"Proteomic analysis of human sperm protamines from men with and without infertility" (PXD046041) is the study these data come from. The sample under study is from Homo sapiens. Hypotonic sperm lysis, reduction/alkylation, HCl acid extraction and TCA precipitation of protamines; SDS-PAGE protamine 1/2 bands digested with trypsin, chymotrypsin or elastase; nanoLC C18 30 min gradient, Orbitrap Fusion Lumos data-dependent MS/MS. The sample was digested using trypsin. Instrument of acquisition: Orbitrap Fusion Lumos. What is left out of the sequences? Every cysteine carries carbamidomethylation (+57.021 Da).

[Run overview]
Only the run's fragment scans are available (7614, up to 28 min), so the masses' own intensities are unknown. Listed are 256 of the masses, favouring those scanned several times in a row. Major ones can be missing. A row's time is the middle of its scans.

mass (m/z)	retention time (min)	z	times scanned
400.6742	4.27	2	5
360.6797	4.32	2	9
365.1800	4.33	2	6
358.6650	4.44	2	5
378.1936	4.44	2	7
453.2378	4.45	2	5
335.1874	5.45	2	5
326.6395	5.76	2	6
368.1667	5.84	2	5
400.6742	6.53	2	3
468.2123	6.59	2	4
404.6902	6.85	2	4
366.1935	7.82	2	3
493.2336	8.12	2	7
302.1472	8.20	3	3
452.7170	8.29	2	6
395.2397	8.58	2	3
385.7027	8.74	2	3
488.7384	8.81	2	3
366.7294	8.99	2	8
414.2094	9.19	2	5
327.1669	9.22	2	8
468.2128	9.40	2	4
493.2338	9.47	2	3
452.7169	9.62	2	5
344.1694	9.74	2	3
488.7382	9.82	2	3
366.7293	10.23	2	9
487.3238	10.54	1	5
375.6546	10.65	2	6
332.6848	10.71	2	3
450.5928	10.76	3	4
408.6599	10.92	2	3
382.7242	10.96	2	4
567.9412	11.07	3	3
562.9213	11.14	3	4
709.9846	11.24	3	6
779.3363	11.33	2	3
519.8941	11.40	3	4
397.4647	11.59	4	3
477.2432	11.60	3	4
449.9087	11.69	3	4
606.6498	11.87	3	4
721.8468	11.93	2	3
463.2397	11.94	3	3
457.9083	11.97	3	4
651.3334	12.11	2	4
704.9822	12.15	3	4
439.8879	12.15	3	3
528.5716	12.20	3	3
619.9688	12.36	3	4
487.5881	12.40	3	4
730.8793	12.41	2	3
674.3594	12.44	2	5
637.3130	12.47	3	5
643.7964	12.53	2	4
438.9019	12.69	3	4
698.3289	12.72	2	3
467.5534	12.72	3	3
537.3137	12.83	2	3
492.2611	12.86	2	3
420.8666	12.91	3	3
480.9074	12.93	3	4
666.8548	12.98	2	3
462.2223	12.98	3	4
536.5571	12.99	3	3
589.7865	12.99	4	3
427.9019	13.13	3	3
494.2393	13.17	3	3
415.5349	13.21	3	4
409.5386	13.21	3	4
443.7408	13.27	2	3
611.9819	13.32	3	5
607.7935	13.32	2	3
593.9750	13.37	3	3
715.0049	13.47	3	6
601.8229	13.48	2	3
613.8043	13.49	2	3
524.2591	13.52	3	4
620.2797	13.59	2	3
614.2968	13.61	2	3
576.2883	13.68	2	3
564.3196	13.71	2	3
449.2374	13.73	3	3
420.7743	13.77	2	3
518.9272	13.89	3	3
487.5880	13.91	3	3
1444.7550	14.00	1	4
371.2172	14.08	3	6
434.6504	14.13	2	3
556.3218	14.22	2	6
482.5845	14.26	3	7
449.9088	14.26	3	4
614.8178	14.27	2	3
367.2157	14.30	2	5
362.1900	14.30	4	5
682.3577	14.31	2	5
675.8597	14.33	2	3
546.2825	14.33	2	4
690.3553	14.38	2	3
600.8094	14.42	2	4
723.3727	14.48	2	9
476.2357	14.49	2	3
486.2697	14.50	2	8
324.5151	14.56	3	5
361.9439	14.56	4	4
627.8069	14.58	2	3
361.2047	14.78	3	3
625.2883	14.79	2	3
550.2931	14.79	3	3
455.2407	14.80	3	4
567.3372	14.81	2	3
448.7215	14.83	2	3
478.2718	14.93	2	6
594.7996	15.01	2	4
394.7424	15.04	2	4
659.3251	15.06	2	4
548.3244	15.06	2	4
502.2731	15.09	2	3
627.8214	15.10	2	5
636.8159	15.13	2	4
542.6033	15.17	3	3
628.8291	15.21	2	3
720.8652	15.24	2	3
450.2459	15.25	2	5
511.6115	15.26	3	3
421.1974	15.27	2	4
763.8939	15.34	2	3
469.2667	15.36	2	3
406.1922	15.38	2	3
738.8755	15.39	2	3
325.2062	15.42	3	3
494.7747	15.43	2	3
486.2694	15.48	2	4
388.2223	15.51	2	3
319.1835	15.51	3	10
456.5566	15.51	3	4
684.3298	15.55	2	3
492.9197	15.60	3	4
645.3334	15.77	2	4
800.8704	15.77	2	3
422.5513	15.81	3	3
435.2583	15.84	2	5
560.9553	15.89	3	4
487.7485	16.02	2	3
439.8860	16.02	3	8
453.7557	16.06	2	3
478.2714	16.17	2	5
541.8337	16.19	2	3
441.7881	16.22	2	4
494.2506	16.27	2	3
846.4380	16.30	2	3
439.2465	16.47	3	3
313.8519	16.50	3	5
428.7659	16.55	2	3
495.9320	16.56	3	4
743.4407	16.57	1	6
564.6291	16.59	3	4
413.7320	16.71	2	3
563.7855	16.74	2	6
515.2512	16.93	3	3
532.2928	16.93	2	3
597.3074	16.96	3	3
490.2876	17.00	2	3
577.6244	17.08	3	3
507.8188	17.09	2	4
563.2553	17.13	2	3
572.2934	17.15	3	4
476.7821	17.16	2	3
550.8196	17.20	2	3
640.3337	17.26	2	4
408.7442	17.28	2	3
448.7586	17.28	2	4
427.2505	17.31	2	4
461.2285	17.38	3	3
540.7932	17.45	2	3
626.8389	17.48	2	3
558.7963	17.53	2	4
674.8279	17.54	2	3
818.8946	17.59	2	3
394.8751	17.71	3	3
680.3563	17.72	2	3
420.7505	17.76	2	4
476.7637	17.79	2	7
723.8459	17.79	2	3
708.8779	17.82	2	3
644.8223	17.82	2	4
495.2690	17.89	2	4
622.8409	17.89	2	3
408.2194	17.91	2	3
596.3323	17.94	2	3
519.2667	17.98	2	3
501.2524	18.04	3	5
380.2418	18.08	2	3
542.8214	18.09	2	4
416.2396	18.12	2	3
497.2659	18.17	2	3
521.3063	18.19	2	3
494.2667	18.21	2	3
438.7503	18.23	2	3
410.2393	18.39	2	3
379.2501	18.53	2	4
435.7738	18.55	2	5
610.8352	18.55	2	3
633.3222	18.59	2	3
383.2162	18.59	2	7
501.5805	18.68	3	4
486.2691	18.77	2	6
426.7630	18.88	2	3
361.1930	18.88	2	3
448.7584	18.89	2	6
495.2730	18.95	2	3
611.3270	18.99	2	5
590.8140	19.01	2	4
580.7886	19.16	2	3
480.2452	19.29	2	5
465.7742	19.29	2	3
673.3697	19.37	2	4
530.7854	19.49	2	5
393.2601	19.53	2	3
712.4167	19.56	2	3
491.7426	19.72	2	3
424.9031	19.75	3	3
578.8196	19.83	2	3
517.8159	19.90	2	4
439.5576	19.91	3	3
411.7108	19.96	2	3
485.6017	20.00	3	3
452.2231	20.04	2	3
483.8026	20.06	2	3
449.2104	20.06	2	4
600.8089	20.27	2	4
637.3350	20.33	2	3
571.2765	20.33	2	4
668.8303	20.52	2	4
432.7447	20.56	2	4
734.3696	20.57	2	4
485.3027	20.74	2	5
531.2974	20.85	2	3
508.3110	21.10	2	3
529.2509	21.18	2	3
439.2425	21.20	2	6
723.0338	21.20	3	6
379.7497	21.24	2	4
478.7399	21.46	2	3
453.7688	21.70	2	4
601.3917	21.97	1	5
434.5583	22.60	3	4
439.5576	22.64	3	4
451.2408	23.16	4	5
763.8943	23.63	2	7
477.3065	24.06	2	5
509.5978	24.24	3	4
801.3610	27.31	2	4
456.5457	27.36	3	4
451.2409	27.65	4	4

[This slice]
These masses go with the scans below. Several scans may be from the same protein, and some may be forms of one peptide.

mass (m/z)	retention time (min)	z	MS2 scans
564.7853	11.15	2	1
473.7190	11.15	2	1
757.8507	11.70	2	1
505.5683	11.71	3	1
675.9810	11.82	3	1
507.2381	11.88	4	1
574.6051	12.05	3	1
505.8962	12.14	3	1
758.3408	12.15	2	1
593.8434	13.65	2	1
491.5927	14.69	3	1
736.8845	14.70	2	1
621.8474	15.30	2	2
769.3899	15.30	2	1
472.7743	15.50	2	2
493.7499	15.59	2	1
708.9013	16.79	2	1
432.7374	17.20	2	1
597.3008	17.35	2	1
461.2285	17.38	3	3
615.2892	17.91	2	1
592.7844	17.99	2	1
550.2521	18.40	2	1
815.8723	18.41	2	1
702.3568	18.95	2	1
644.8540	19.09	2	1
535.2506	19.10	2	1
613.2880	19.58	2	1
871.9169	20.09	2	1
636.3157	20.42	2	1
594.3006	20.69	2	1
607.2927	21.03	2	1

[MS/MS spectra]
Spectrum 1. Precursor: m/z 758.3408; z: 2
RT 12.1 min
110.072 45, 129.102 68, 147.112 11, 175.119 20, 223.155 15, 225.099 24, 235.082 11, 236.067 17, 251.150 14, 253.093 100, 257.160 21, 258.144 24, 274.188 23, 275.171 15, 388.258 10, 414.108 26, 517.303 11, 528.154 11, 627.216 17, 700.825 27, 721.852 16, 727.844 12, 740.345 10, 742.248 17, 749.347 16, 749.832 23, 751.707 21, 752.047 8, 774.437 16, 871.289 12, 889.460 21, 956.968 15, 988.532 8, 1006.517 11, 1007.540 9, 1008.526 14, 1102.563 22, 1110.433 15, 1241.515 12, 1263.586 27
What each peak is: 147.112 is y1 | 275.171 is y2 | 388.258 is y3 | 517.303 is y4 | 774.437 is y6 | 889.460 is y7 | 988.532 is y8 | 1263.586 is y10 | 700.825 is y11^2+ | 253.093 is b2 | 528.154 is b4 | 627.216 is b5 | 742.248 is b6 | 871.289 is b7 | 1241.515 is b10 | 129.102 is y1-18 | 257.160 is y2-18 | 258.144 is y2-17 | 235.082 is b2-18 | 1110.433 is b9-18 | 225.099 is a2 | 749.347 is p-18^2+ | 749.832 is p-17^2+ | 110.072 is immonium H
Assignment: DHCN(+0.98)VDEKEIQK (0.99)
Source protein: Beta-defensin 129 (DEFB129, Q9H1M3)

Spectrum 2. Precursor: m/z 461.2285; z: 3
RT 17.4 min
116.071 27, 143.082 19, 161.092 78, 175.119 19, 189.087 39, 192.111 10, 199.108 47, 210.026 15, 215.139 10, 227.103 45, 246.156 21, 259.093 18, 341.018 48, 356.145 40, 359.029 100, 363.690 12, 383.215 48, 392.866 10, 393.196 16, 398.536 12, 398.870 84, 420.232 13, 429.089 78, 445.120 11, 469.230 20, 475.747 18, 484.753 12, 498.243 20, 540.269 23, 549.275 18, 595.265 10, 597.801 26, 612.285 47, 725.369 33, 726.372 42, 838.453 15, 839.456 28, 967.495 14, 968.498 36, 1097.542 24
What each peak is: 175.119 is y1 | 246.156 is y2 | 383.215 is y3 | 192.111 is y3^2+ | 498.243 is y4 | 612.285 is y5 | 725.369 is y6 | 838.453 is y7 | 967.495 is y8 | 398.536 is y10^3+ | 189.087 is b2 | 595.265 is y5-17 | 161.092 is a2 | 356.145 is internal PEE | 469.230 is internal PEEL
Assignment: TSPEELLNDHAR (0.99)
Source protein: Sperm protein associated with the nucleus on the X chromosome B1 (SPANXB1, Q9NS25) (or a close relative)

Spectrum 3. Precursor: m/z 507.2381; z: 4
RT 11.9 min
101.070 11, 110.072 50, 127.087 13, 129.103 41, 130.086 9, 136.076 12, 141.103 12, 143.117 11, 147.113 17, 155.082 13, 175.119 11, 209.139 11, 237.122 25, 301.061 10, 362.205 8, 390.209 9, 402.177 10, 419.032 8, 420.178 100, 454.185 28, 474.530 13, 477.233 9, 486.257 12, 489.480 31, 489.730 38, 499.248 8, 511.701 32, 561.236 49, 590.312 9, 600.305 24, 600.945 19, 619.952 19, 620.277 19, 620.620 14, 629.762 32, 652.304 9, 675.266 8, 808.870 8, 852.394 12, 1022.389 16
What each peak is: 147.113 is y1 | 362.205 is y3 | 477.233 is y4 | 590.312 is y5 | 808.870 is y13^2+ | 852.394 is y14^2+ | 600.945 is y15^3+ | 619.952 is y16^3+ | 652.304 is y17^3+ | 489.480 is y17^4+ | 129.103 is y1-18 | 130.086 is y1-17 | 141.103 is a2 | 101.070 is immonium Q | 110.072 is immonium H | 489.730 is y17^4+ iso1
Assignment: APGPSTCQKEN(+0.98)QHLDSQK (0.35); alternatively APGPSTCQKENQ(+0.98)HLDSQK (0.35); alternatively APGPSTCQ(+0.98)KENQHLDSQK (0.25)
The site of the modification is ambiguous.
Source protein: A-kinase anchor protein 4 (AKAP4, Q5JQC9)

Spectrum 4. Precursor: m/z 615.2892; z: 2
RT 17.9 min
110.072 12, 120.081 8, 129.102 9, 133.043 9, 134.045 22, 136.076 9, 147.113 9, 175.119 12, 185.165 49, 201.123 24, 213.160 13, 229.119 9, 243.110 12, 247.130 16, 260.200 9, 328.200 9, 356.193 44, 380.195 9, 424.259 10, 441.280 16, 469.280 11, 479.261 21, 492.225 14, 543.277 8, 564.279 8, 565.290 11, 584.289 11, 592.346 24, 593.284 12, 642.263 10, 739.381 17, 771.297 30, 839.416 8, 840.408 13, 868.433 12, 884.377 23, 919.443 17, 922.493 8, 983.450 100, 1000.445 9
What each peak is: 134.045 is y1 | 247.130 is y2 | 213.160 is b2 | 479.261 is b4 | 592.346 is b5 | 739.381 is b6 | 983.450 is b8 | 492.225 is b8^2+ | 229.119 is y2-18 | 185.165 is a2 | 380.195 is internal IEH | 110.072 is immonium H
Assignment: VIEHIM(+15.99)EDLD (0.99)
Source protein: Protein S100-A9 (S100A9, P06702)

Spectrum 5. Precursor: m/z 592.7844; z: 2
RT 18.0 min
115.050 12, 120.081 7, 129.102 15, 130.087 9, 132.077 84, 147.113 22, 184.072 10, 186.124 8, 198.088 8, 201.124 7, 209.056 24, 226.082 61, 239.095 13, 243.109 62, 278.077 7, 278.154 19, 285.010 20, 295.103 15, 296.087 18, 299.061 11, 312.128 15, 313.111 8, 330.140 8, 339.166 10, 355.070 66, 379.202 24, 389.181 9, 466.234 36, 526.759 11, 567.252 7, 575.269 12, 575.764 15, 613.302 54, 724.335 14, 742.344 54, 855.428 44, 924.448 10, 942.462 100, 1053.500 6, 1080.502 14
What each peak is: 147.113 is y1 | 278.154 is y2 | 379.202 is y3 | 466.234 is y4 | 613.302 is y5 | 742.344 is y6 | 855.428 is y7 | 942.462 is y8 | 243.109 is b2 | 330.140 is b3 | 129.102 is y1-18 | 130.087 is y1-17 | 724.335 is y6-18 | 924.448 is y8-18 | 1053.500 is y9-17 | 526.759 is y9-18^2+ | 226.082 is b2-17 | 312.128 is b3-18 | 313.111 is b3-17 | 201.124 is internal SL | 120.081 is immonium F
Assignment: NQSLEFSTMK (0.99)
Source protein: A-kinase anchor protein 4 (AKAP4, Q5JQC9)

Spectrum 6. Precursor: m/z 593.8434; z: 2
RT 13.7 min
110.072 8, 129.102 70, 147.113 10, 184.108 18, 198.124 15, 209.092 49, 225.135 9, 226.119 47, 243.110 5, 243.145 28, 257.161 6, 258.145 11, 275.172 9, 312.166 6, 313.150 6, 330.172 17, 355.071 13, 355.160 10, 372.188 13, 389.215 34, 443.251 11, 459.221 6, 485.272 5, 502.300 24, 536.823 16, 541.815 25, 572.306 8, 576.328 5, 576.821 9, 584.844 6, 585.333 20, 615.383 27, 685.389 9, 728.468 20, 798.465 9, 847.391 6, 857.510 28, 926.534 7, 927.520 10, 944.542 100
What each peak is: 147.113 is y1 | 275.172 is y2 | 389.215 is y3 | 502.300 is y4 | 615.383 is y5 | 728.468 is y6 | 857.510 is y7 | 944.542 is y8 | 536.823 is y9^2+ | 243.145 is b2 | 459.221 is b4 | 572.306 is b5 | 685.389 is b6 | 129.102 is y1-18 | 257.161 is y2-18 | 258.145 is y2-17 | 372.188 is y3-17 | 485.272 is y4-17 | 926.534 is y8-18 | 927.520 is y8-17 | 225.135 is b2-18 | 226.119 is b2-17 | 312.166 is b3-18 | 313.150 is b3-17 | 584.844 is p-18^2+ | 585.333 is p-17^2+ | 243.110 is internal NQ | 443.251 is internal SEIL
Assignment: NKSEILLNQK (0.99)
Source protein: Cilia- and flagella-associated protein 276 (CFAP276, Q5T5A4)

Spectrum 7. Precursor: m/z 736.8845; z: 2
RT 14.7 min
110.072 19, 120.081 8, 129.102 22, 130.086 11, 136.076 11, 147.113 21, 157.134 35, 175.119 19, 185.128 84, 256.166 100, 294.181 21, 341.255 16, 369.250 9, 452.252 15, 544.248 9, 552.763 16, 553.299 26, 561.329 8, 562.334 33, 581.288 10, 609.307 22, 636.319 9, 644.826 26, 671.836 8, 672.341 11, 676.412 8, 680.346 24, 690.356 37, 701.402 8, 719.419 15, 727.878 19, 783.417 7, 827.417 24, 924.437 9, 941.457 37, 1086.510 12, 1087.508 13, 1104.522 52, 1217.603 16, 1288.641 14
What each peak is: 147.113 is y1 | 294.181 is y2 | 452.252 is y4 | 553.299 is y5 | 690.356 is y6 | 827.417 is y7 | 941.457 is y8 | 1104.522 is y9 | 552.763 is y9^2+ | 1217.603 is y10 | 609.307 is y10^2+ | 1288.641 is y11 | 644.826 is y11^2+ | 680.346 is y12^2+ | 185.128 is b2 | 256.166 is b3 | 369.250 is b4 | 783.417 is b7 | 129.102 is y1-18 | 130.086 is y1-17 | 672.341 is y6-18 | 924.437 is y8-17 | 1086.510 is y9-18 | 1087.508 is y9-17 | 544.248 is y9-17^2+ | 636.319 is y11-17^2+ | 671.836 is y12-17^2+ | 581.288 is b11-18^2+ | 157.134 is a2 | 341.255 is a4 | 727.878 is p-18^2+ | 110.072 is immonium H | 120.081 is immonium F | 136.076 is immonium Y
Assignment: LAALYNHHTGTFK (0.99)
Source protein: Cilia- and flagella-associated protein 276 (CFAP276, Q5T5A4)

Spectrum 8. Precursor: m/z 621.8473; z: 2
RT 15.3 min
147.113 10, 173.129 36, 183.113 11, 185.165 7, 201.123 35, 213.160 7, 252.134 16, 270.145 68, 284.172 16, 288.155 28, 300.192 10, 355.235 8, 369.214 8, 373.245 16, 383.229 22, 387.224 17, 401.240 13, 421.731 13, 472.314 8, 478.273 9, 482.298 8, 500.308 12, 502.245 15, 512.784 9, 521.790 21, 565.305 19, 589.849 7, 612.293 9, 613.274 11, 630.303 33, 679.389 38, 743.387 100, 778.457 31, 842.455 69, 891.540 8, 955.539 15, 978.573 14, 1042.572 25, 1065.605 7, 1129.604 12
What each peak is: 147.113 is y1 | 284.172 is y2 | 502.245 is y4 | 630.303 is y5 | 743.387 is y6 | 842.455 is y7 | 421.731 is y7^2+ | 955.539 is y8 | 478.273 is y8^2+ | 1042.572 is y9 | 521.790 is y9^2+ | 1129.604 is y10 | 565.305 is y10^2+ | 201.123 is b2 | 288.155 is b3 | 401.240 is b4 | 500.308 is b5 | 613.274 is y5-17 | 679.389 is y6-64 | 778.457 is y7-64 | 891.540 is y8-64 | 978.573 is y9-64 | 512.784 is y9-18^2+ | 1065.605 is y10-64 | 183.113 is b2-18 | 270.145 is b3-18 | 383.229 is b4-18 | 482.298 is b5-18 | 173.129 is a2 | 373.245 is a4 | 472.314 is a5 | 589.849 is p-64^2+ | 185.165 is internal LV-28 | 213.160 is internal LV | 300.192 is internal SLV | 387.224 is internal SSLV
Assignment: LSSLVIQM(+15.99)AHK (0.99)
Source protein: A-kinase anchor protein 4 (AKAP4, Q5JQC9)

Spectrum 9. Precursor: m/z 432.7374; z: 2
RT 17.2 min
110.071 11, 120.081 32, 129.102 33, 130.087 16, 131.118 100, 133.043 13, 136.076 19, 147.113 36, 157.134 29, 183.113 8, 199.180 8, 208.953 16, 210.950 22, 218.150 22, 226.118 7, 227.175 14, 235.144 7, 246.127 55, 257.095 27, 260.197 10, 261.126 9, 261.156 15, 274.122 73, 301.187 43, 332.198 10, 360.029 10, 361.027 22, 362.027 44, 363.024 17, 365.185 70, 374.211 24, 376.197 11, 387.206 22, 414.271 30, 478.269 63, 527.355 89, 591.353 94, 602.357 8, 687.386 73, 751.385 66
What each peak is: 147.113 is y1 | 218.150 is y2 | 365.185 is y3 | 478.269 is y4 | 591.353 is y5 | 751.385 is y6 | 376.197 is y6^2+ | 274.122 is b2 | 387.206 is b3 | 129.102 is y1-18 | 130.087 is y1-17 | 301.187 is y3-64 | 414.271 is y4-64 | 527.355 is y5-64 | 687.386 is y6-64 | 246.127 is a2 | 199.180 is internal LI-28 | 227.175 is internal LI | 261.126 is internal IM(+15.99) | 374.211 is internal LIM(+15.99) | 133.043 is immonium C(cam)
Assignment: LCLIM(+15.99)AK (0.99)
Source protein: A-kinase anchor protein 4 (AKAP4, Q5JQC9)

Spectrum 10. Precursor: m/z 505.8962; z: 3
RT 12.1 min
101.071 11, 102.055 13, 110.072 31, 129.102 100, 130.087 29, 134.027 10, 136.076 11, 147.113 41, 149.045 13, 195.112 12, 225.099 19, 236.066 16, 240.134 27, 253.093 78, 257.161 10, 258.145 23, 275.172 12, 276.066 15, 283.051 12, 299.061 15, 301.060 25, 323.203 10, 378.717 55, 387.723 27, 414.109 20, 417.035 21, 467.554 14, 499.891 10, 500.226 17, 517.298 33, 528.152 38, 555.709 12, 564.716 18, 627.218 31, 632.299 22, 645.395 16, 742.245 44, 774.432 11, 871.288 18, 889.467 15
The same neutral mass as scan 1, in a different charge state and at about the same time. Shared peaks include that scan's b5, b6, b7, y1, y2, y4, y6 and y7.
What each peak is: 147.113 is y1 | 275.172 is y2 | 517.298 is y4 | 645.395 is y5 | 323.203 is y5^2+ | 774.432 is y6 | 387.723 is y6^2+ | 889.467 is y7 | 632.299 is y10^2+ | 467.554 is y11^3+ | 253.093 is b2 | 528.152 is b4 | 627.218 is b5 | 742.245 is b6 | 871.288 is b7 | 564.716 is b9^2+ | 129.102 is y1-18 | 130.087 is y1-17 | 257.161 is y2-18 | 258.145 is y2-17 | 378.717 is y6-18^2+ | 555.709 is b9-18^2+ | 225.099 is a2 | 499.891 is p-18^3+ | 500.226 is p-17^3+ | 276.066 is internal CN(+0.98) | 101.071 is immonium Q | 102.055 is immonium E | 110.072 is immonium H
Assignment: DHCN(+0.98)VDEKEIQK (0.99)
Source protein: Beta-defensin 129 (DEFB129, Q9H1M3)

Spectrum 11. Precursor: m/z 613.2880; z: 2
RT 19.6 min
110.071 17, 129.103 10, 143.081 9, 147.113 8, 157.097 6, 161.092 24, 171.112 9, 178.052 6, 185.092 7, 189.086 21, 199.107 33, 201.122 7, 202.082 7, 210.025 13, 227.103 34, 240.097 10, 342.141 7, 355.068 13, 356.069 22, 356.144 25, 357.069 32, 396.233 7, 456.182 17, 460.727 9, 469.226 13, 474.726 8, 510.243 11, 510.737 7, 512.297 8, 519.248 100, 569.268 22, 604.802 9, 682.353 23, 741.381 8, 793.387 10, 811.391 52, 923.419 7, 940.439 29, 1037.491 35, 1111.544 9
Against scan 2, this peptide measures about 156.10 Da lighter. Shared peaks include that scan's b2. Moved by the same mass: that scan's y4 to 342.141 (y3 here), y5 to 456.182 (y4 here), y6 to 569.268 (y5 here), y7 to 682.353 (y6 here), y8 to 811.391 (y7 here).
What each peak is: 342.141 is y3 | 456.182 is y4 | 569.268 is y5 | 682.353 is y6 | 811.391 is y7 | 940.439 is y8 | 1037.491 is y9 | 519.248 is y9^2+ | 189.086 is b2 | 793.387 is y7-18 | 923.419 is y8-17 | 510.243 is y9-18^2+ | 510.737 is y9-17^2+ | 161.092 is a2 | 157.097 is internal SP-28 | 185.092 is internal SP | 199.107 is internal PE-28 | 227.103 is internal PE | 356.144 is internal PEE | 469.226 is internal PEEL | 110.071 is immonium H
Assignment: TSPEELLNDHA (0.99)
Source protein: Sperm protein associated with the nucleus on the X chromosome B1 (SPANXB1, Q9NS25) (or a close relative)

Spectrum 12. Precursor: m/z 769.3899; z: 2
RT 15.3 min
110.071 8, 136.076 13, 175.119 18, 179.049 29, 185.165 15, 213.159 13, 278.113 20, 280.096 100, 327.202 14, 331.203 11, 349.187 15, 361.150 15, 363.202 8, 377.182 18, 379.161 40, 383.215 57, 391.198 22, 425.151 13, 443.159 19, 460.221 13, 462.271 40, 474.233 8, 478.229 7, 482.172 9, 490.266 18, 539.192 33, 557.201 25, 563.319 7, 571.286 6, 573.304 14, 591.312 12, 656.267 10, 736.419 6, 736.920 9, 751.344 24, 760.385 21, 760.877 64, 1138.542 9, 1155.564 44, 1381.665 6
What each peak is: 175.119 is y1 | 383.215 is y3 | 1381.665 is y12 | 571.286 is b5 | 1155.564 is b10 | 1138.542 is b10-17 | 760.385 is p-18^2+ | 760.877 is p-17^2+ | 110.071 is immonium H
Assignment: RTSPEELLNDHAR (0.90)
Source protein: Sperm protein associated with the nucleus on the X chromosome B1 (SPANXB1, Q9NS25) (or a close relative)

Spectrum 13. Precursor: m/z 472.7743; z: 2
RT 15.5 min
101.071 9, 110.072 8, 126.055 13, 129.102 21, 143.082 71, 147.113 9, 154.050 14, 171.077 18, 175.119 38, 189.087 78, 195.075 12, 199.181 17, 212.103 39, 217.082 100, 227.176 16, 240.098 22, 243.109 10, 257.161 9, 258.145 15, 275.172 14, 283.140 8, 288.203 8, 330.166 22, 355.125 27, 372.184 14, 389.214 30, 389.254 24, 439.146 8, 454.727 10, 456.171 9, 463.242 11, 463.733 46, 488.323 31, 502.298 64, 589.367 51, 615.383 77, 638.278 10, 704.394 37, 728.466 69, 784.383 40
Relative to scan 6, the neutral mass is about 242.14 Da lighter. The peaks in common include scan 6's y1, y2, y3, y4, y5 and y6. Moved by the same mass: that scan's b4 to 217.082 (b2 here), b5 to 330.166 (b3 here).
What each peak is: 147.113 is y1 | 275.172 is y2 | 389.214 is y3 | 502.298 is y4 | 615.383 is y5 | 728.466 is y6 | 217.082 is b2 | 330.166 is b3 | 129.102 is y1-18 | 257.161 is y2-18 | 258.145 is y2-17 | 372.184 is y3-17 | 189.087 is a2 | 199.181 is internal IL-28 | 227.176 is internal IL | 243.109 is internal NQ | 101.071 is immonium Q
Assignment: SEILLNQK (0.99)
Source protein: Cilia- and flagella-associated protein 276 (CFAP276, Q5T5A4)

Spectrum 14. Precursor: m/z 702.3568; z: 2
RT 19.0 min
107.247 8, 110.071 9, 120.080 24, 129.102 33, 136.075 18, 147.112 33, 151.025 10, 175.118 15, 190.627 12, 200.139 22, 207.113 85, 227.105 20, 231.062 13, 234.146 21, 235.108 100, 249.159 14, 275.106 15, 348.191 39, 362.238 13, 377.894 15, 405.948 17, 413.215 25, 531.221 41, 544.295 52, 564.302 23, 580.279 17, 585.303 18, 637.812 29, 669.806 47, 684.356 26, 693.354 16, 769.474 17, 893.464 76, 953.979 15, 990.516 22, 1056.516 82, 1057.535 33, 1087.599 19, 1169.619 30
What each peak is: 147.112 is y1 | 234.146 is y2 | 362.238 is y3 | 564.302 is y5 | 893.464 is y8 | 1056.516 is y9 | 1169.619 is y10 | 585.303 is y10^2+ | 235.108 is b2 | 348.191 is b3 | 129.102 is y1-18 | 580.279 is b5-18 | 207.113 is a2 | 693.354 is p-18^2+ | 120.080 is immonium F | 136.075 is immonium Y
Assignment: SFLYSELSN(+0.98)KSK (0.98)
Source protein: A-kinase anchor protein 4 (AKAP4, Q5JQC9)

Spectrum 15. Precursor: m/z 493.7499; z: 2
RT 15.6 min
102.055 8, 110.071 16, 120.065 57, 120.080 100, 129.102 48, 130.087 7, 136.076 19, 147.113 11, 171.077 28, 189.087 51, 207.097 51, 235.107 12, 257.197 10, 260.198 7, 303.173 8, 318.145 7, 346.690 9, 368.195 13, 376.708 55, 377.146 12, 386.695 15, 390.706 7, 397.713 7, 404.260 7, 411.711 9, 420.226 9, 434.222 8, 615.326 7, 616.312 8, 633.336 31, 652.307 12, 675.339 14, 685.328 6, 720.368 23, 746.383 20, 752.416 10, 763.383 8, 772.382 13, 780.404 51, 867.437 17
What each peak is: 120.065 is y1 | 207.097 is y2 | 257.197 is b2 | 633.336 is b6 | 780.404 is b7 | 390.706 is b7^2+ | 867.437 is b8 | 434.222 is b8^2+ | 102.055 is y1-18 | 189.087 is y2-18 | 615.326 is b6-18 | 616.312 is b6-17 | 763.383 is b7-17 | 235.107 is internal FS | 377.146 is internal DGGF | 120.080 is immonium F
Assignment: KKDGGFFST (0.99)
Source protein: Cilia- and flagella-associated protein 276 (CFAP276, Q5T5A4)

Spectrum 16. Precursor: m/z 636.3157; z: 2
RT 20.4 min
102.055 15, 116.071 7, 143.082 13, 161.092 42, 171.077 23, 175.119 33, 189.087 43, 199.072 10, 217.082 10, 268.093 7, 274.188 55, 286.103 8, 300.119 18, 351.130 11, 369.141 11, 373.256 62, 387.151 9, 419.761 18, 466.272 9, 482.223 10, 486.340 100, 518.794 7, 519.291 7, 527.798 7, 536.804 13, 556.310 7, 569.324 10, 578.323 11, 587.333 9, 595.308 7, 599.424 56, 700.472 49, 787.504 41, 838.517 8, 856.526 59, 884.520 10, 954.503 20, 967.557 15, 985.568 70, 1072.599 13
What each peak is: 175.119 is y1 | 274.188 is y2 | 373.256 is y3 | 486.340 is y4 | 599.424 is y5 | 700.472 is y6 | 787.504 is y7 | 954.503 is y8 | 189.087 is b2 | 856.526 is y8-98 | 985.568 is y9-98 | 1072.599 is y10-98 | 536.804 is y10-98^2+ | 171.077 is b2-18 | 300.119 is b3-18 | 387.151 is b4-98 | 161.092 is a2 | 587.333 is p-98^2+ | 199.072 is internal SE-18 | 217.082 is internal SE | 102.055 is immonium E
Assignment: TSES(+79.97)STILVVR (0.98)
Source protein: Sperm protein associated with the nucleus on the X chromosome B1 (SPANXB1, Q9NS25) (or a close relative)

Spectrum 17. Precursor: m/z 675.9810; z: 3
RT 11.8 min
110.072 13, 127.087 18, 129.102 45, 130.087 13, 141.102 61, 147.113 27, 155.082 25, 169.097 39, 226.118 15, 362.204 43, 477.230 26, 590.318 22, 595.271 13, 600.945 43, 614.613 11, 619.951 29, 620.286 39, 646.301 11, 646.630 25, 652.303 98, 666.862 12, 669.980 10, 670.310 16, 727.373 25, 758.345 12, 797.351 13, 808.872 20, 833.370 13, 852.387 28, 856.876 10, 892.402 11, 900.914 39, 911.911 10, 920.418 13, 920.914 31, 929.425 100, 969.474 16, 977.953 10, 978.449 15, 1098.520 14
What each peak is: 147.113 is y1 | 362.204 is y3 | 477.230 is y4 | 590.318 is y5 | 727.373 is y6 | 969.474 is y8 | 1098.520 is y9 | 758.345 is y12^2+ | 808.872 is y13^2+ | 852.387 is y14^2+ | 900.914 is y15^2+ | 600.945 is y15^3+ | 929.425 is y16^2+ | 619.951 is y16^3+ | 977.953 is y17^2+ | 652.303 is y17^3+ | 169.097 is b2 | 226.118 is b3 | 129.102 is y1-18 | 130.087 is y1-17 | 892.402 is y15-17^2+ | 920.418 is y16-18^2+ | 920.914 is y16-17^2+ | 141.102 is a2 | 669.980 is p-18^3+ | 670.310 is p-17^3+ | 127.087 is internal PG-28 | 155.082 is internal PG | 110.072 is immonium H | 620.286 is y16^3+ iso1 | 978.449 is y17^2+ iso1
Assignment: APGPSTCQ(+0.98)KENQHLDSQK (0.98)
Source protein: A-kinase anchor protein 4 (AKAP4, Q5JQC9)

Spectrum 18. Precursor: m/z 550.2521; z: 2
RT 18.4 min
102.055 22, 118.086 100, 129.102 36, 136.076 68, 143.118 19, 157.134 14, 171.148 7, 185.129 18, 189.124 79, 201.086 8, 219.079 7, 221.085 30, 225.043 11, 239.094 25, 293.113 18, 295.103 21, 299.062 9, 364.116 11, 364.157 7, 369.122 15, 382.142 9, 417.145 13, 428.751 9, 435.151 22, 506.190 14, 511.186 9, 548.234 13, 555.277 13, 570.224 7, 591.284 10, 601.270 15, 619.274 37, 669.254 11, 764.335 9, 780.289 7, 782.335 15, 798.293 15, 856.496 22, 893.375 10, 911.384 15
What each peak is: 118.086 is y1 | 189.124 is y2 | 185.129 is b2 | 548.234 is b5 | 619.274 is b6 | 782.335 is b7 | 911.384 is b8 | 555.277 is b6-64 | 601.270 is b6-18 | 764.335 is b7-18 | 893.375 is b8-18 | 157.134 is a2 | 591.284 is a6 | 201.086 is internal EA | 219.079 is internal M(+15.99)A | 293.113 is internal YE | 364.116 is internal SEM(+15.99) | 382.142 is internal M(+15.99)AY | 511.186 is internal EM(+15.99)AY | 102.055 is immonium E | 136.076 is immonium Y
Assignment: IASEM(+15.99)AYEAV (0.99)
Source protein: A-kinase anchor protein 4 (AKAP4, Q5JQC9)

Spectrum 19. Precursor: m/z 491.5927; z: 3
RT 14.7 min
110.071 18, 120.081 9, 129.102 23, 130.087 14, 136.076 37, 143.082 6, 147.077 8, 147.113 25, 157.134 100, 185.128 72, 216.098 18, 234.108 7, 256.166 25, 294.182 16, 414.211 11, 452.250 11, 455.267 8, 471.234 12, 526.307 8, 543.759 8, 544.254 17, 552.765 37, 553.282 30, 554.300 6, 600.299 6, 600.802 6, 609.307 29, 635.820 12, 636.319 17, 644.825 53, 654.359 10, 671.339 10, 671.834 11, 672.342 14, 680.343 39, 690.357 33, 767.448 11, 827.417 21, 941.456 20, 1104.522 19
The same neutral mass as scan 7, in a different charge state and at about the same time. Recurring here: scan 7's y6, y7, y8, y9, y9^2+, y10^2+, y11^2+ and y12^2+.
What each peak is: 147.113 is y1 | 294.182 is y2 | 452.250 is y4 | 690.357 is y6 | 827.417 is y7 | 414.211 is y7^2+ | 941.456 is y8 | 471.234 is y8^2+ | 1104.522 is y9 | 552.765 is y9^2+ | 609.307 is y10^2+ | 644.825 is y11^2+ | 680.343 is y12^2+ | 185.128 is b2 | 256.166 is b3 | 129.102 is y1-18 | 130.087 is y1-17 | 672.342 is y6-18 | 543.759 is y9-18^2+ | 544.254 is y9-17^2+ | 600.299 is y10-18^2+ | 635.820 is y11-18^2+ | 671.339 is y12-18^2+ | 671.834 is y12-17^2+ | 157.134 is a2 | 143.082 is internal AA | 110.071 is immonium H | 120.081 is immonium F | 136.076 is immonium Y | 600.802 is y10-18^2+ iso1 | 636.319 is y11-18^2+ iso1
Assignment: LAALYNHHTGTFK (0.99)
Source protein: Cilia- and flagella-associated protein 276 (CFAP276, Q5T5A4)

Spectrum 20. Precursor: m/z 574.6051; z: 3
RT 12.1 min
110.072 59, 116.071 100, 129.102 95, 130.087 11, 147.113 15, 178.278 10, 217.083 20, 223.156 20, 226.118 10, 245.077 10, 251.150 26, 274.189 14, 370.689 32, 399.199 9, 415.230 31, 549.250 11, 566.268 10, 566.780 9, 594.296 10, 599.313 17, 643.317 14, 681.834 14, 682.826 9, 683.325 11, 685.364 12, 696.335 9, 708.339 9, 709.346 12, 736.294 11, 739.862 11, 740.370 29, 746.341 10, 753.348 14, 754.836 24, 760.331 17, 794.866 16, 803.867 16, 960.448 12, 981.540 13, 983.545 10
What each peak is: 116.071 is y1 | 245.077 is b2 | 753.348 is b15^2+ | 803.867 is b16^2+ | 709.346 is y8-18 | 566.268 is b11-18^2+ | 794.866 is b16-18^2+ | 217.083 is a2 | 110.072 is immonium H
Assignment: DEGPGHHHKPGLGEGTP (0.60); alternatively anything else (0.40)
Source protein: Protein S100-A9 (S100A9, P06702), if the peptide is right

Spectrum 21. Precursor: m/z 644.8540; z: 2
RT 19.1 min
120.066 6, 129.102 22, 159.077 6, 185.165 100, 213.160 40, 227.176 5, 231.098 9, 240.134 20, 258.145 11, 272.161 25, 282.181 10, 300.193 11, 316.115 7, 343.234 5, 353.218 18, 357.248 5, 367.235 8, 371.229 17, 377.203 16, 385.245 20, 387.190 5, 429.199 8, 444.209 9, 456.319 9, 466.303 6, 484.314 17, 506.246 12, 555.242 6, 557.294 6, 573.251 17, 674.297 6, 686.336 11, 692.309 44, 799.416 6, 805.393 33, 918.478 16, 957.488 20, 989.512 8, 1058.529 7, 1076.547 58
What each peak is: 120.066 is y1 | 377.203 is y3 | 506.246 is y4 | 692.309 is y6 | 805.393 is y7 | 918.478 is y8 | 989.512 is y9 | 1076.547 is y10 | 213.160 is b2 | 300.193 is b3 | 371.229 is b4 | 484.314 is b5 | 231.098 is y2-18 | 674.297 is y6-18 | 1058.529 is y10-18 | 282.181 is b3-18 | 353.218 is b4-18 | 466.303 is b5-18 | 185.165 is a2 | 343.234 is a4 | 456.319 is a5 | 159.077 is internal SA | 227.176 is internal LI | 240.134 is internal EK-18 | 258.145 is internal EK | 272.161 is internal SAL | 316.115 is internal GEE | 385.245 is internal SALI | 387.190 is internal EEK | 429.199 is internal IGEE | 444.209 is internal GEEK
Assignment: LVSALIGEEKET (0.99)
Source protein: A-kinase anchor protein 4 (AKAP4, Q5JQC9)

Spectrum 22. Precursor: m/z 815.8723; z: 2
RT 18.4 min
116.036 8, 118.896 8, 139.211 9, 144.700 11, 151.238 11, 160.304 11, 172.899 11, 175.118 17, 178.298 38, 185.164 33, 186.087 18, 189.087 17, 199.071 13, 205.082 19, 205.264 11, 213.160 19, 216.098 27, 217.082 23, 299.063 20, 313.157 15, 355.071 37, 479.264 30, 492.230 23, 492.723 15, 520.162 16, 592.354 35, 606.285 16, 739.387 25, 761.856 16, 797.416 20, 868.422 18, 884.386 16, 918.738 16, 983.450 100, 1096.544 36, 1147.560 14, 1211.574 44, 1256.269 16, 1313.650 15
Relative to scan 4, the neutral mass is about 401.17 Da heavier. Shared peaks include scan 4's b2, b4, b5, b6, b8 and b8^2+.
What each peak is: 205.082 is y2 | 213.160 is b2 | 479.264 is b4 | 592.354 is b5 | 739.387 is b6 | 868.422 is b7 | 983.450 is b8 | 492.230 is b8^2+ | 1096.544 is b9 | 1211.574 is b10 | 606.285 is b10^2+ | 116.036 is y1-18 | 1147.560 is b10-64 | 185.164 is a2 | 186.087 is internal NA | 189.087 is internal DT-28 | 199.071 is internal DT-18 | 216.098 is internal TN | 217.082 is internal DT
Assignment: VIEHIM(+15.99)EDLDTNAD (0.90)
Source protein: Protein S100-A9 (S100A9, P06702)

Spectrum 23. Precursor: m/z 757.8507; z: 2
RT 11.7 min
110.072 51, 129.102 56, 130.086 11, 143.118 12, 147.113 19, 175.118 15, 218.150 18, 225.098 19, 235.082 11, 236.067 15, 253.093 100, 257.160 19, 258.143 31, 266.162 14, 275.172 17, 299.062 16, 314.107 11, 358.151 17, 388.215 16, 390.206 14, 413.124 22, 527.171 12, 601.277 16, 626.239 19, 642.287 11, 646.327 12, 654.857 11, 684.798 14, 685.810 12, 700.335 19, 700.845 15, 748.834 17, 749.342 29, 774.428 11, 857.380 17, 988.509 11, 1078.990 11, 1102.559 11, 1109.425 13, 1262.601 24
Against scan 10, this peptide measures about 0.98 Da lighter. The peaks in common include scan 10's b2, y1, y2 and y6. Shifted by that mass: scan 10's b4 to 527.171, b5 to 626.239.
What each peak is: 147.113 is y1 | 275.172 is y2 | 774.428 is y6 | 1102.559 is y9 | 1262.601 is y10 | 700.335 is y11^2+ | 253.093 is b2 | 413.124 is b3 | 527.171 is b4 | 626.239 is b5 | 684.798 is b11^2+ | 129.102 is y1-18 | 130.086 is y1-17 | 257.160 is y2-18 | 258.143 is y2-17 | 235.082 is b2-18 | 1109.425 is b9-18 | 225.098 is a2 | 748.834 is p-18^2+ | 749.342 is p-17^2+ | 110.072 is immonium H
Assignment: DHCNVDEKEIQK (0.99)
Source protein: Beta-defensin 129 (DEFB129, Q9H1M3)

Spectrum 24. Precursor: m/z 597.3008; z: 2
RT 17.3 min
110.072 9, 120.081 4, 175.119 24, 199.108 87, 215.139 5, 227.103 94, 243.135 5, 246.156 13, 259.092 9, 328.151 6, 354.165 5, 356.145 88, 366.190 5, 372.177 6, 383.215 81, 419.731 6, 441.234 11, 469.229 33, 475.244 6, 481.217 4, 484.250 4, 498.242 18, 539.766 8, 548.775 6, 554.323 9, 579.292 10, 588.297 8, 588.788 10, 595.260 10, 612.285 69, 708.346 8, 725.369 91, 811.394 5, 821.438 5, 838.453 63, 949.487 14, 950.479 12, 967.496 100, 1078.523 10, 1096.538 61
Against scan 2, the neutral mass is about 188.08 Da lighter. Recurring here: scan 2's y1, y2, y3, y4, y5, y6, y7 and y8.
What each peak is: 175.119 is y1 | 246.156 is y2 | 383.215 is y3 | 498.242 is y4 | 612.285 is y5 | 725.369 is y6 | 838.453 is y7 | 419.731 is y7^2+ | 967.496 is y8 | 484.250 is y8^2+ | 1096.538 is y9 | 548.775 is y9^2+ | 227.103 is b2 | 356.145 is b3 | 469.229 is b4 | 366.190 is y3-17 | 481.217 is y4-17 | 595.260 is y5-17 | 708.346 is y6-17 | 949.487 is y8-18 | 475.244 is y8-18^2+ | 1078.523 is y9-18 | 539.766 is y9-18^2+ | 199.108 is a2 | 328.151 is a3 | 441.234 is a4 | 588.297 is p-18^2+ | 588.788 is p-17^2+ | 215.139 is internal EL-28 | 243.135 is internal EL | 259.092 is internal EE | 354.165 is internal EEL-18 | 372.177 is internal EEL | 110.072 is immonium H
Assignment: PEELLNDHAR (0.99)
Source protein: Sperm protein associated with the nucleus on the X chromosome B1 (SPANXB1, Q9NS25) (or a close relative)

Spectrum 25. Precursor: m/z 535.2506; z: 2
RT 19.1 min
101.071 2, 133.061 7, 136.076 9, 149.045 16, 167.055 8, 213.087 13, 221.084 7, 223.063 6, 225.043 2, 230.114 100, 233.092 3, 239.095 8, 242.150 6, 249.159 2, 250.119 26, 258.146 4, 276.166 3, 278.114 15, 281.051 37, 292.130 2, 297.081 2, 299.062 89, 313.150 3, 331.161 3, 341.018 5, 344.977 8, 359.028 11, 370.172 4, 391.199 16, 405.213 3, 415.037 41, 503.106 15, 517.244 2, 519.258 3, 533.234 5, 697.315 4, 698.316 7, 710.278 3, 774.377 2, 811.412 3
What each peak is: 133.061 is y1 | 230.114 is y2 | 331.161 is y3 | 278.114 is b2 | 391.199 is b3 | 519.258 is b4 | 213.087 is y2-17 | 313.150 is y3-18 | 370.172 is y4-18 | 533.234 is y5-18 | 774.377 is y7-18 | 250.119 is a2 | 242.150 is internal LQ | 292.130 is internal QY | 405.213 is internal YLQ | 101.071 is immonium Q | 136.076 is immonium Y
Assignment: NYLQYGTPN (0.99)
Source protein: Beta-defensin 129 (DEFB129, Q9H1M3)

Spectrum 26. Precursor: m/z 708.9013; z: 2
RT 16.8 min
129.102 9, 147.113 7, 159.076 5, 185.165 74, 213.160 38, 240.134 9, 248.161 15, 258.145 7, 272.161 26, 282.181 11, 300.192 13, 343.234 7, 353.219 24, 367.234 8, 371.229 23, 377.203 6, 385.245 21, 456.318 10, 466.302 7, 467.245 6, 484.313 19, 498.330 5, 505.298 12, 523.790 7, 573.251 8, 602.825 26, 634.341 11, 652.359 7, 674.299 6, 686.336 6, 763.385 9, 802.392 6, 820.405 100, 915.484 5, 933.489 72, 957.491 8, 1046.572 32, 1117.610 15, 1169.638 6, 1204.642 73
Compared with scan 21, the neutral mass is about 128.09 Da heavier. Shared peaks include scan 21's b2, b3, b4 and b5. Moved by the same mass: that scan's y1 to 248.161 (y2 here), y3 to 505.298 (y4 here), y4 to 634.341 (y5 here), y6 to 820.405 (y7 here), y7 to 933.489 (y8 here).
What each peak is: 147.113 is y1 | 248.161 is y2 | 377.203 is y3 | 505.298 is y4 | 634.341 is y5 | 763.385 is y6 | 820.405 is y7 | 933.489 is y8 | 467.245 is y8^2+ | 1046.572 is y9 | 523.790 is y9^2+ | 1117.610 is y10 | 1204.642 is y11 | 602.825 is y11^2+ | 652.359 is y12^2+ | 213.160 is b2 | 300.192 is b3 | 371.229 is b4 | 484.313 is b5 | 1169.638 is b11 | 129.102 is y1-18 | 802.392 is y7-18 | 915.484 is y8-18 | 282.181 is b3-18 | 353.219 is b4-18 | 466.302 is b5-18 | 185.165 is a2 | 343.234 is a4 | 456.318 is a5 | 159.076 is internal SA | 240.134 is internal EK-18 | 258.145 is internal EK | 272.161 is internal SAL | 385.245 is internal SALI
Assignment: LVSALIGEEKETK (0.99)
Source protein: A-kinase anchor protein 4 (AKAP4, Q5JQC9)

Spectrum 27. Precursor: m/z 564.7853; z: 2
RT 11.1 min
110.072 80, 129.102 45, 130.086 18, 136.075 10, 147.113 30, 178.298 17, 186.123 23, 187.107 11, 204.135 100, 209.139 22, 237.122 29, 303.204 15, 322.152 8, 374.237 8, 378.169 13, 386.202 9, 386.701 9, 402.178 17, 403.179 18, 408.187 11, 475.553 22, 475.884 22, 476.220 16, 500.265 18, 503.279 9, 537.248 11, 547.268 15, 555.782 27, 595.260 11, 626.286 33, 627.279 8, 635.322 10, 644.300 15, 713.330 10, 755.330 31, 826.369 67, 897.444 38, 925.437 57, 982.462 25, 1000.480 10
What each peak is: 147.113 is y1 | 204.135 is y2 | 303.204 is y3 | 374.237 is y4 | 503.279 is y5 | 500.265 is y9^2+ | 626.286 is b5 | 755.330 is b6 | 378.169 is b6^2+ | 826.369 is b7 | 925.437 is b8 | 982.462 is b9 | 129.102 is y1-18 | 130.086 is y1-17 | 186.123 is y2-18 | 187.107 is y2-17 | 897.444 is a8 | 555.782 is p-18^2+
Assignment: ERQPDEAVGK (0.99)
Source protein: A-kinase anchor protein 4 (AKAP4, Q5JQC9)

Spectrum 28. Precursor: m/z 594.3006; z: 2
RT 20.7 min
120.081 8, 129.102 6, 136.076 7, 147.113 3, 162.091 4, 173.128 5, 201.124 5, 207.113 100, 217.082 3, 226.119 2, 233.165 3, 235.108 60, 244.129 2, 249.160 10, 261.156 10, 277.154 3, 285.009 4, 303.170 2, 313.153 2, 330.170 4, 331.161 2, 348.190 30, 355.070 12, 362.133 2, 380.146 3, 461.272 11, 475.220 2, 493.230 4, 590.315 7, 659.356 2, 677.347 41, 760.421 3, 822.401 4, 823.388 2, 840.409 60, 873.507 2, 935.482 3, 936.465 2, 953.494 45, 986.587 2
Compared with scan 14, this peptide measures about 216.11 Da lighter. The peaks in common include scan 14's b2, b3 and y1. Moved by the same mass: scan 14's y8 to 677.347 (y6 here), y10 to 953.494 (y8 here).
What each peak is: 147.113 is y1 | 261.156 is y2 | 461.272 is y4 | 590.315 is y5 | 677.347 is y6 | 953.494 is y8 | 235.108 is b2 | 348.190 is b3 | 840.409 is b7 | 129.102 is y1-18 | 244.129 is y2-17 | 331.161 is y3-17 | 330.170 is y6-18^2+ | 823.388 is y7-17 | 935.482 is y8-18 | 936.465 is y8-17 | 822.401 is b7-18 | 207.113 is a2 | 173.128 is internal LS-28 | 201.124 is internal LS | 217.082 is internal SE | 249.160 is internal LY-28 | 277.154 is internal LY | 362.133 is internal YSE-18 | 380.146 is internal YSE | 493.230 is internal LYSE | 120.081 is immonium F | 136.076 is immonium Y
Assignment: SFLYSELSNK (0.99)
Source protein: A-kinase anchor protein 4 (AKAP4, Q5JQC9)

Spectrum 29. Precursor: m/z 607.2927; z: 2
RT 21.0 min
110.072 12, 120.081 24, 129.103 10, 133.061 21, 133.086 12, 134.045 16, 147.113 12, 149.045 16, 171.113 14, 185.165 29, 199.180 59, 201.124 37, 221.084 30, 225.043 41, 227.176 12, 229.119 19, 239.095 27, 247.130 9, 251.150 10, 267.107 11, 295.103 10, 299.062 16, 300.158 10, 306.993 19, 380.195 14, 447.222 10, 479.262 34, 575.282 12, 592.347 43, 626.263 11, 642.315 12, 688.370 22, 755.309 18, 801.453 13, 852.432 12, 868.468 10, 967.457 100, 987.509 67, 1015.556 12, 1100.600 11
Compared with scan 4, the neutral mass is about 15.99 Da lighter. Recurring here: that scan's b4, b5, y1 and y2. Shifted by that mass: that scan's b8 to 967.457.
What each peak is: 134.045 is y1 | 247.130 is y2 | 479.262 is b4 | 592.347 is b5 | 852.432 is b7 | 967.457 is b8 | 229.119 is y2-18 | 185.165 is a2 | 380.195 is internal IEH | 110.072 is immonium H
Assignment: VIEHIMEDLD (0.99)
Source protein: Protein S100-A9 (S100A9, P06702)

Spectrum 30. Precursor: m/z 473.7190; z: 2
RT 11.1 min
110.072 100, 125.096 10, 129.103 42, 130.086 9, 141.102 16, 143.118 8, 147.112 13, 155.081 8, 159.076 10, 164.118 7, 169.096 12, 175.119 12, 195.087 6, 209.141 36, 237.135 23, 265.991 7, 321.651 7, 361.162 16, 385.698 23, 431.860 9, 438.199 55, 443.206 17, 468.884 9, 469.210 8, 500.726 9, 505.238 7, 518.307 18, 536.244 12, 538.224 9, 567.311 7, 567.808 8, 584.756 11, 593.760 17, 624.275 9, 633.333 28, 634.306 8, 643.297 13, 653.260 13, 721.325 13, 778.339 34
Against scan 17, this peptide measures about 1079.50 Da lighter. The peaks in common include that scan's b2 and y1. Moved by the same mass, divided by the ion's charge: that scan's y15^2+ to 361.162 (y6^2+ here), y17^2+ to 438.199 (y8^2+ here).
What each peak is: 147.112 is y1 | 624.275 is y5 | 721.325 is y6 | 361.162 is y6^2+ | 778.339 is y7 | 438.199 is y8^2+ | 169.096 is b2 | 129.103 is y1-18 | 130.086 is y1-17 | 653.260 is b7-18 | 141.102 is a2
Assignment: APGPSTCQ(+0.98)K (0.90)
Source protein: A-kinase anchor protein 4 (AKAP4, Q5JQC9)

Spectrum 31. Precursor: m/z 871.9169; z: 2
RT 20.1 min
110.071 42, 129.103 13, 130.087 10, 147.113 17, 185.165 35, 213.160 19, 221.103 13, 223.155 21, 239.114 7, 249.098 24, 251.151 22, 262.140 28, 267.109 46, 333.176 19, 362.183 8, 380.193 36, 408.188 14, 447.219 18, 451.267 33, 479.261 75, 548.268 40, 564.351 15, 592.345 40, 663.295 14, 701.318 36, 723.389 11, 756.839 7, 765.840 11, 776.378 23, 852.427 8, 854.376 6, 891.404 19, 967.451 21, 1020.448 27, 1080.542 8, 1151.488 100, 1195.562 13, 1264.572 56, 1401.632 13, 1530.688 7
Against scan 29, this peptide measures about 529.25 Da heavier. Recurring here: scan 29's b4, b5, b7 and b8. Moved by the same mass: scan 29's y1 to 663.295 (y6 here), y2 to 776.378 (y7 here).
What each peak is: 147.113 is y1 | 262.140 is y2 | 333.176 is y3 | 447.219 is y4 | 548.268 is y5 | 663.295 is y6 | 776.378 is y7 | 891.404 is y8 | 1020.448 is y9 | 1151.488 is y10 | 1264.572 is y11 | 1401.632 is y12 | 701.318 is y12^2+ | 765.840 is y13^2+ | 213.160 is b2 | 479.261 is b4 | 592.345 is b5 | 723.389 is b6 | 852.427 is b7 | 967.451 is b8 | 1080.542 is b9 | 1195.562 is b10 | 129.103 is y1-18 | 130.087 is y1-17 | 756.839 is y13-18^2+ | 185.165 is a2 | 451.267 is a4 | 564.351 is a5 | 223.155 is internal HI-28 | 239.114 is internal EH-28 | 249.098 is internal EH-18 | 251.151 is internal HI | 267.109 is internal EH | 362.183 is internal IEH-18 | 380.193 is internal IEH | 110.071 is immonium H
Assignment: VIEHIMEDLDTNADK (0.99)
Source protein: Protein S100-A9 (S100A9, P06702)

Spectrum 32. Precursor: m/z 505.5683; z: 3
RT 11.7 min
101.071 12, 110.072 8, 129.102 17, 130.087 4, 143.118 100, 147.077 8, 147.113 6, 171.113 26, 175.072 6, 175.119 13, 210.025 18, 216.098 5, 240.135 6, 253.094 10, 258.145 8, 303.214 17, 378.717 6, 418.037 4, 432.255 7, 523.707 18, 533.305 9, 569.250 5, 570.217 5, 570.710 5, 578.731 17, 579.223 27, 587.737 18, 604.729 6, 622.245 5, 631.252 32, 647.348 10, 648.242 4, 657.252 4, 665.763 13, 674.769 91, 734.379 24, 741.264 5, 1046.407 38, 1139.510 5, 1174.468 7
Against scan 10, this peptide measures about 0.98 Da lighter. Recurring here: that scan's b2 and y1. Shifted by that mass: that scan's b6 to 741.264.
What each peak is: 147.113 is y1 | 253.094 is b2 | 741.264 is b6 | 129.102 is y1-18 | 130.087 is y1-17 | 258.145 is y2-17 | 378.717 is y6-18^2+ | 101.071 is immonium Q | 110.072 is immonium H
Assignment: DHCNVDEKEIQK (0.90)
Source protein: Beta-defensin 129 (DEFB129, Q9H1M3)

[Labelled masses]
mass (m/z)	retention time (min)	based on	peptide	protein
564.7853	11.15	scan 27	ERQPDEAVGK	AKAP4
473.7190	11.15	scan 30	APGPSTCQ(+0.98)K	AKAP4
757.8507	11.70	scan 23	DHCNVDEKEIQK	DEFB129
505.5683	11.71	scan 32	DHCNVDEKEIQK	DEFB129
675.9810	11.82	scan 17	APGPSTCQ(+0.98)KENQHLDSQK	AKAP4
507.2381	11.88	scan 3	APGPSTCQKEN(+0.98)QHLDSQK (site uncertain)	AKAP4
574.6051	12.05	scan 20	DEGPGHHHKPGLGEGTP (uncertain)	S100A9, if the peptide is right
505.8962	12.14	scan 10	DHCN(+0.98)VDEKEIQK	DEFB129
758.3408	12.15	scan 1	DHCN(+0.98)VDEKEIQK	DEFB129
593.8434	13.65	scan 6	NKSEILLNQK	CFAP276
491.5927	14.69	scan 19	LAALYNHHTGTFK	CFAP276
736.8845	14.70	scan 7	LAALYNHHTGTFK	CFAP276
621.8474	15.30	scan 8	LSSLVIQM(+15.99)AHK	AKAP4
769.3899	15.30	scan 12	RTSPEELLNDHAR	SPANXB1 (or a close relative)
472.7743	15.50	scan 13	SEILLNQK	CFAP276
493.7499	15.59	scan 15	KKDGGFFST	CFAP276
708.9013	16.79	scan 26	LVSALIGEEKETK	AKAP4
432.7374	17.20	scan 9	LCLIM(+15.99)AK	AKAP4
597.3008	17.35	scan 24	PEELLNDHAR	SPANXB1 (or a close relative)
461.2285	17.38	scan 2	TSPEELLNDHAR	SPANXB1 (or a close relative)
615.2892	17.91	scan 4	VIEHIM(+15.99)EDLD	S100A9
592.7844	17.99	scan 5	NQSLEFSTMK	AKAP4
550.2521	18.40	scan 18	IASEM(+15.99)AYEAV	AKAP4
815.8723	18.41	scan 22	VIEHIM(+15.99)EDLDTNAD	S100A9
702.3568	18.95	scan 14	SFLYSELSN(+0.98)KSK	AKAP4
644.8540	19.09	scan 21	LVSALIGEEKET	AKAP4
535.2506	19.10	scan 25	NYLQYGTPN	DEFB129
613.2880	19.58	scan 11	TSPEELLNDHA	SPANXB1 (or a close relative)
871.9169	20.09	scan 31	VIEHIMEDLDTNADK	S100A9
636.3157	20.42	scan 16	TSES(+79.97)STILVVR	SPANXB1 (or a close relative)
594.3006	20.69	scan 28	SFLYSELSNK	AKAP4
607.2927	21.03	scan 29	VIEHIMEDLD	S100A9

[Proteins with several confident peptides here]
- Scans 1, 10, 23, 25 and 32: 2 peptides of Beta-defensin 129 (DEFB129, Q9H1M3). These scans cover residues 36-47 and 65-73 of its 183 residues.
- Scans 2, 11, 12, 16 and 24: 5 peptides of Sperm protein associated with the nucleus on the X chromosome B1 (SPANXB1, Q9NS25). These scans cover residues 50-60 and 67-79 of its 103 residues. Each could also come from a close relative.
- Scans 3, 5, 8, 9, 14, 17, 18, 21, 26, 27, 28 and 30: 11 peptides of A-kinase anchor protein 4 (AKAP4, Q5JQC9). These scans cover residues 224-234, 270-279, 300-311, 430-442, 462-471, 606-623, 707-713 and 831-840 of its 854 residues.
- Scans 4, 22, 29 and 31: 3 peptides of Protein S100-A9 (S100A9, P06702). These scans cover residues 58-72 of its 114 residues. Scan 20 may belong here too.
- Scans 6, 7, 13, 15 and 19: 4 peptides of Cilia- and flagella-associated protein 276 (CFAP276, Q5T5A4). These scans cover residues 76-98 and 161-169 of its 169 residues.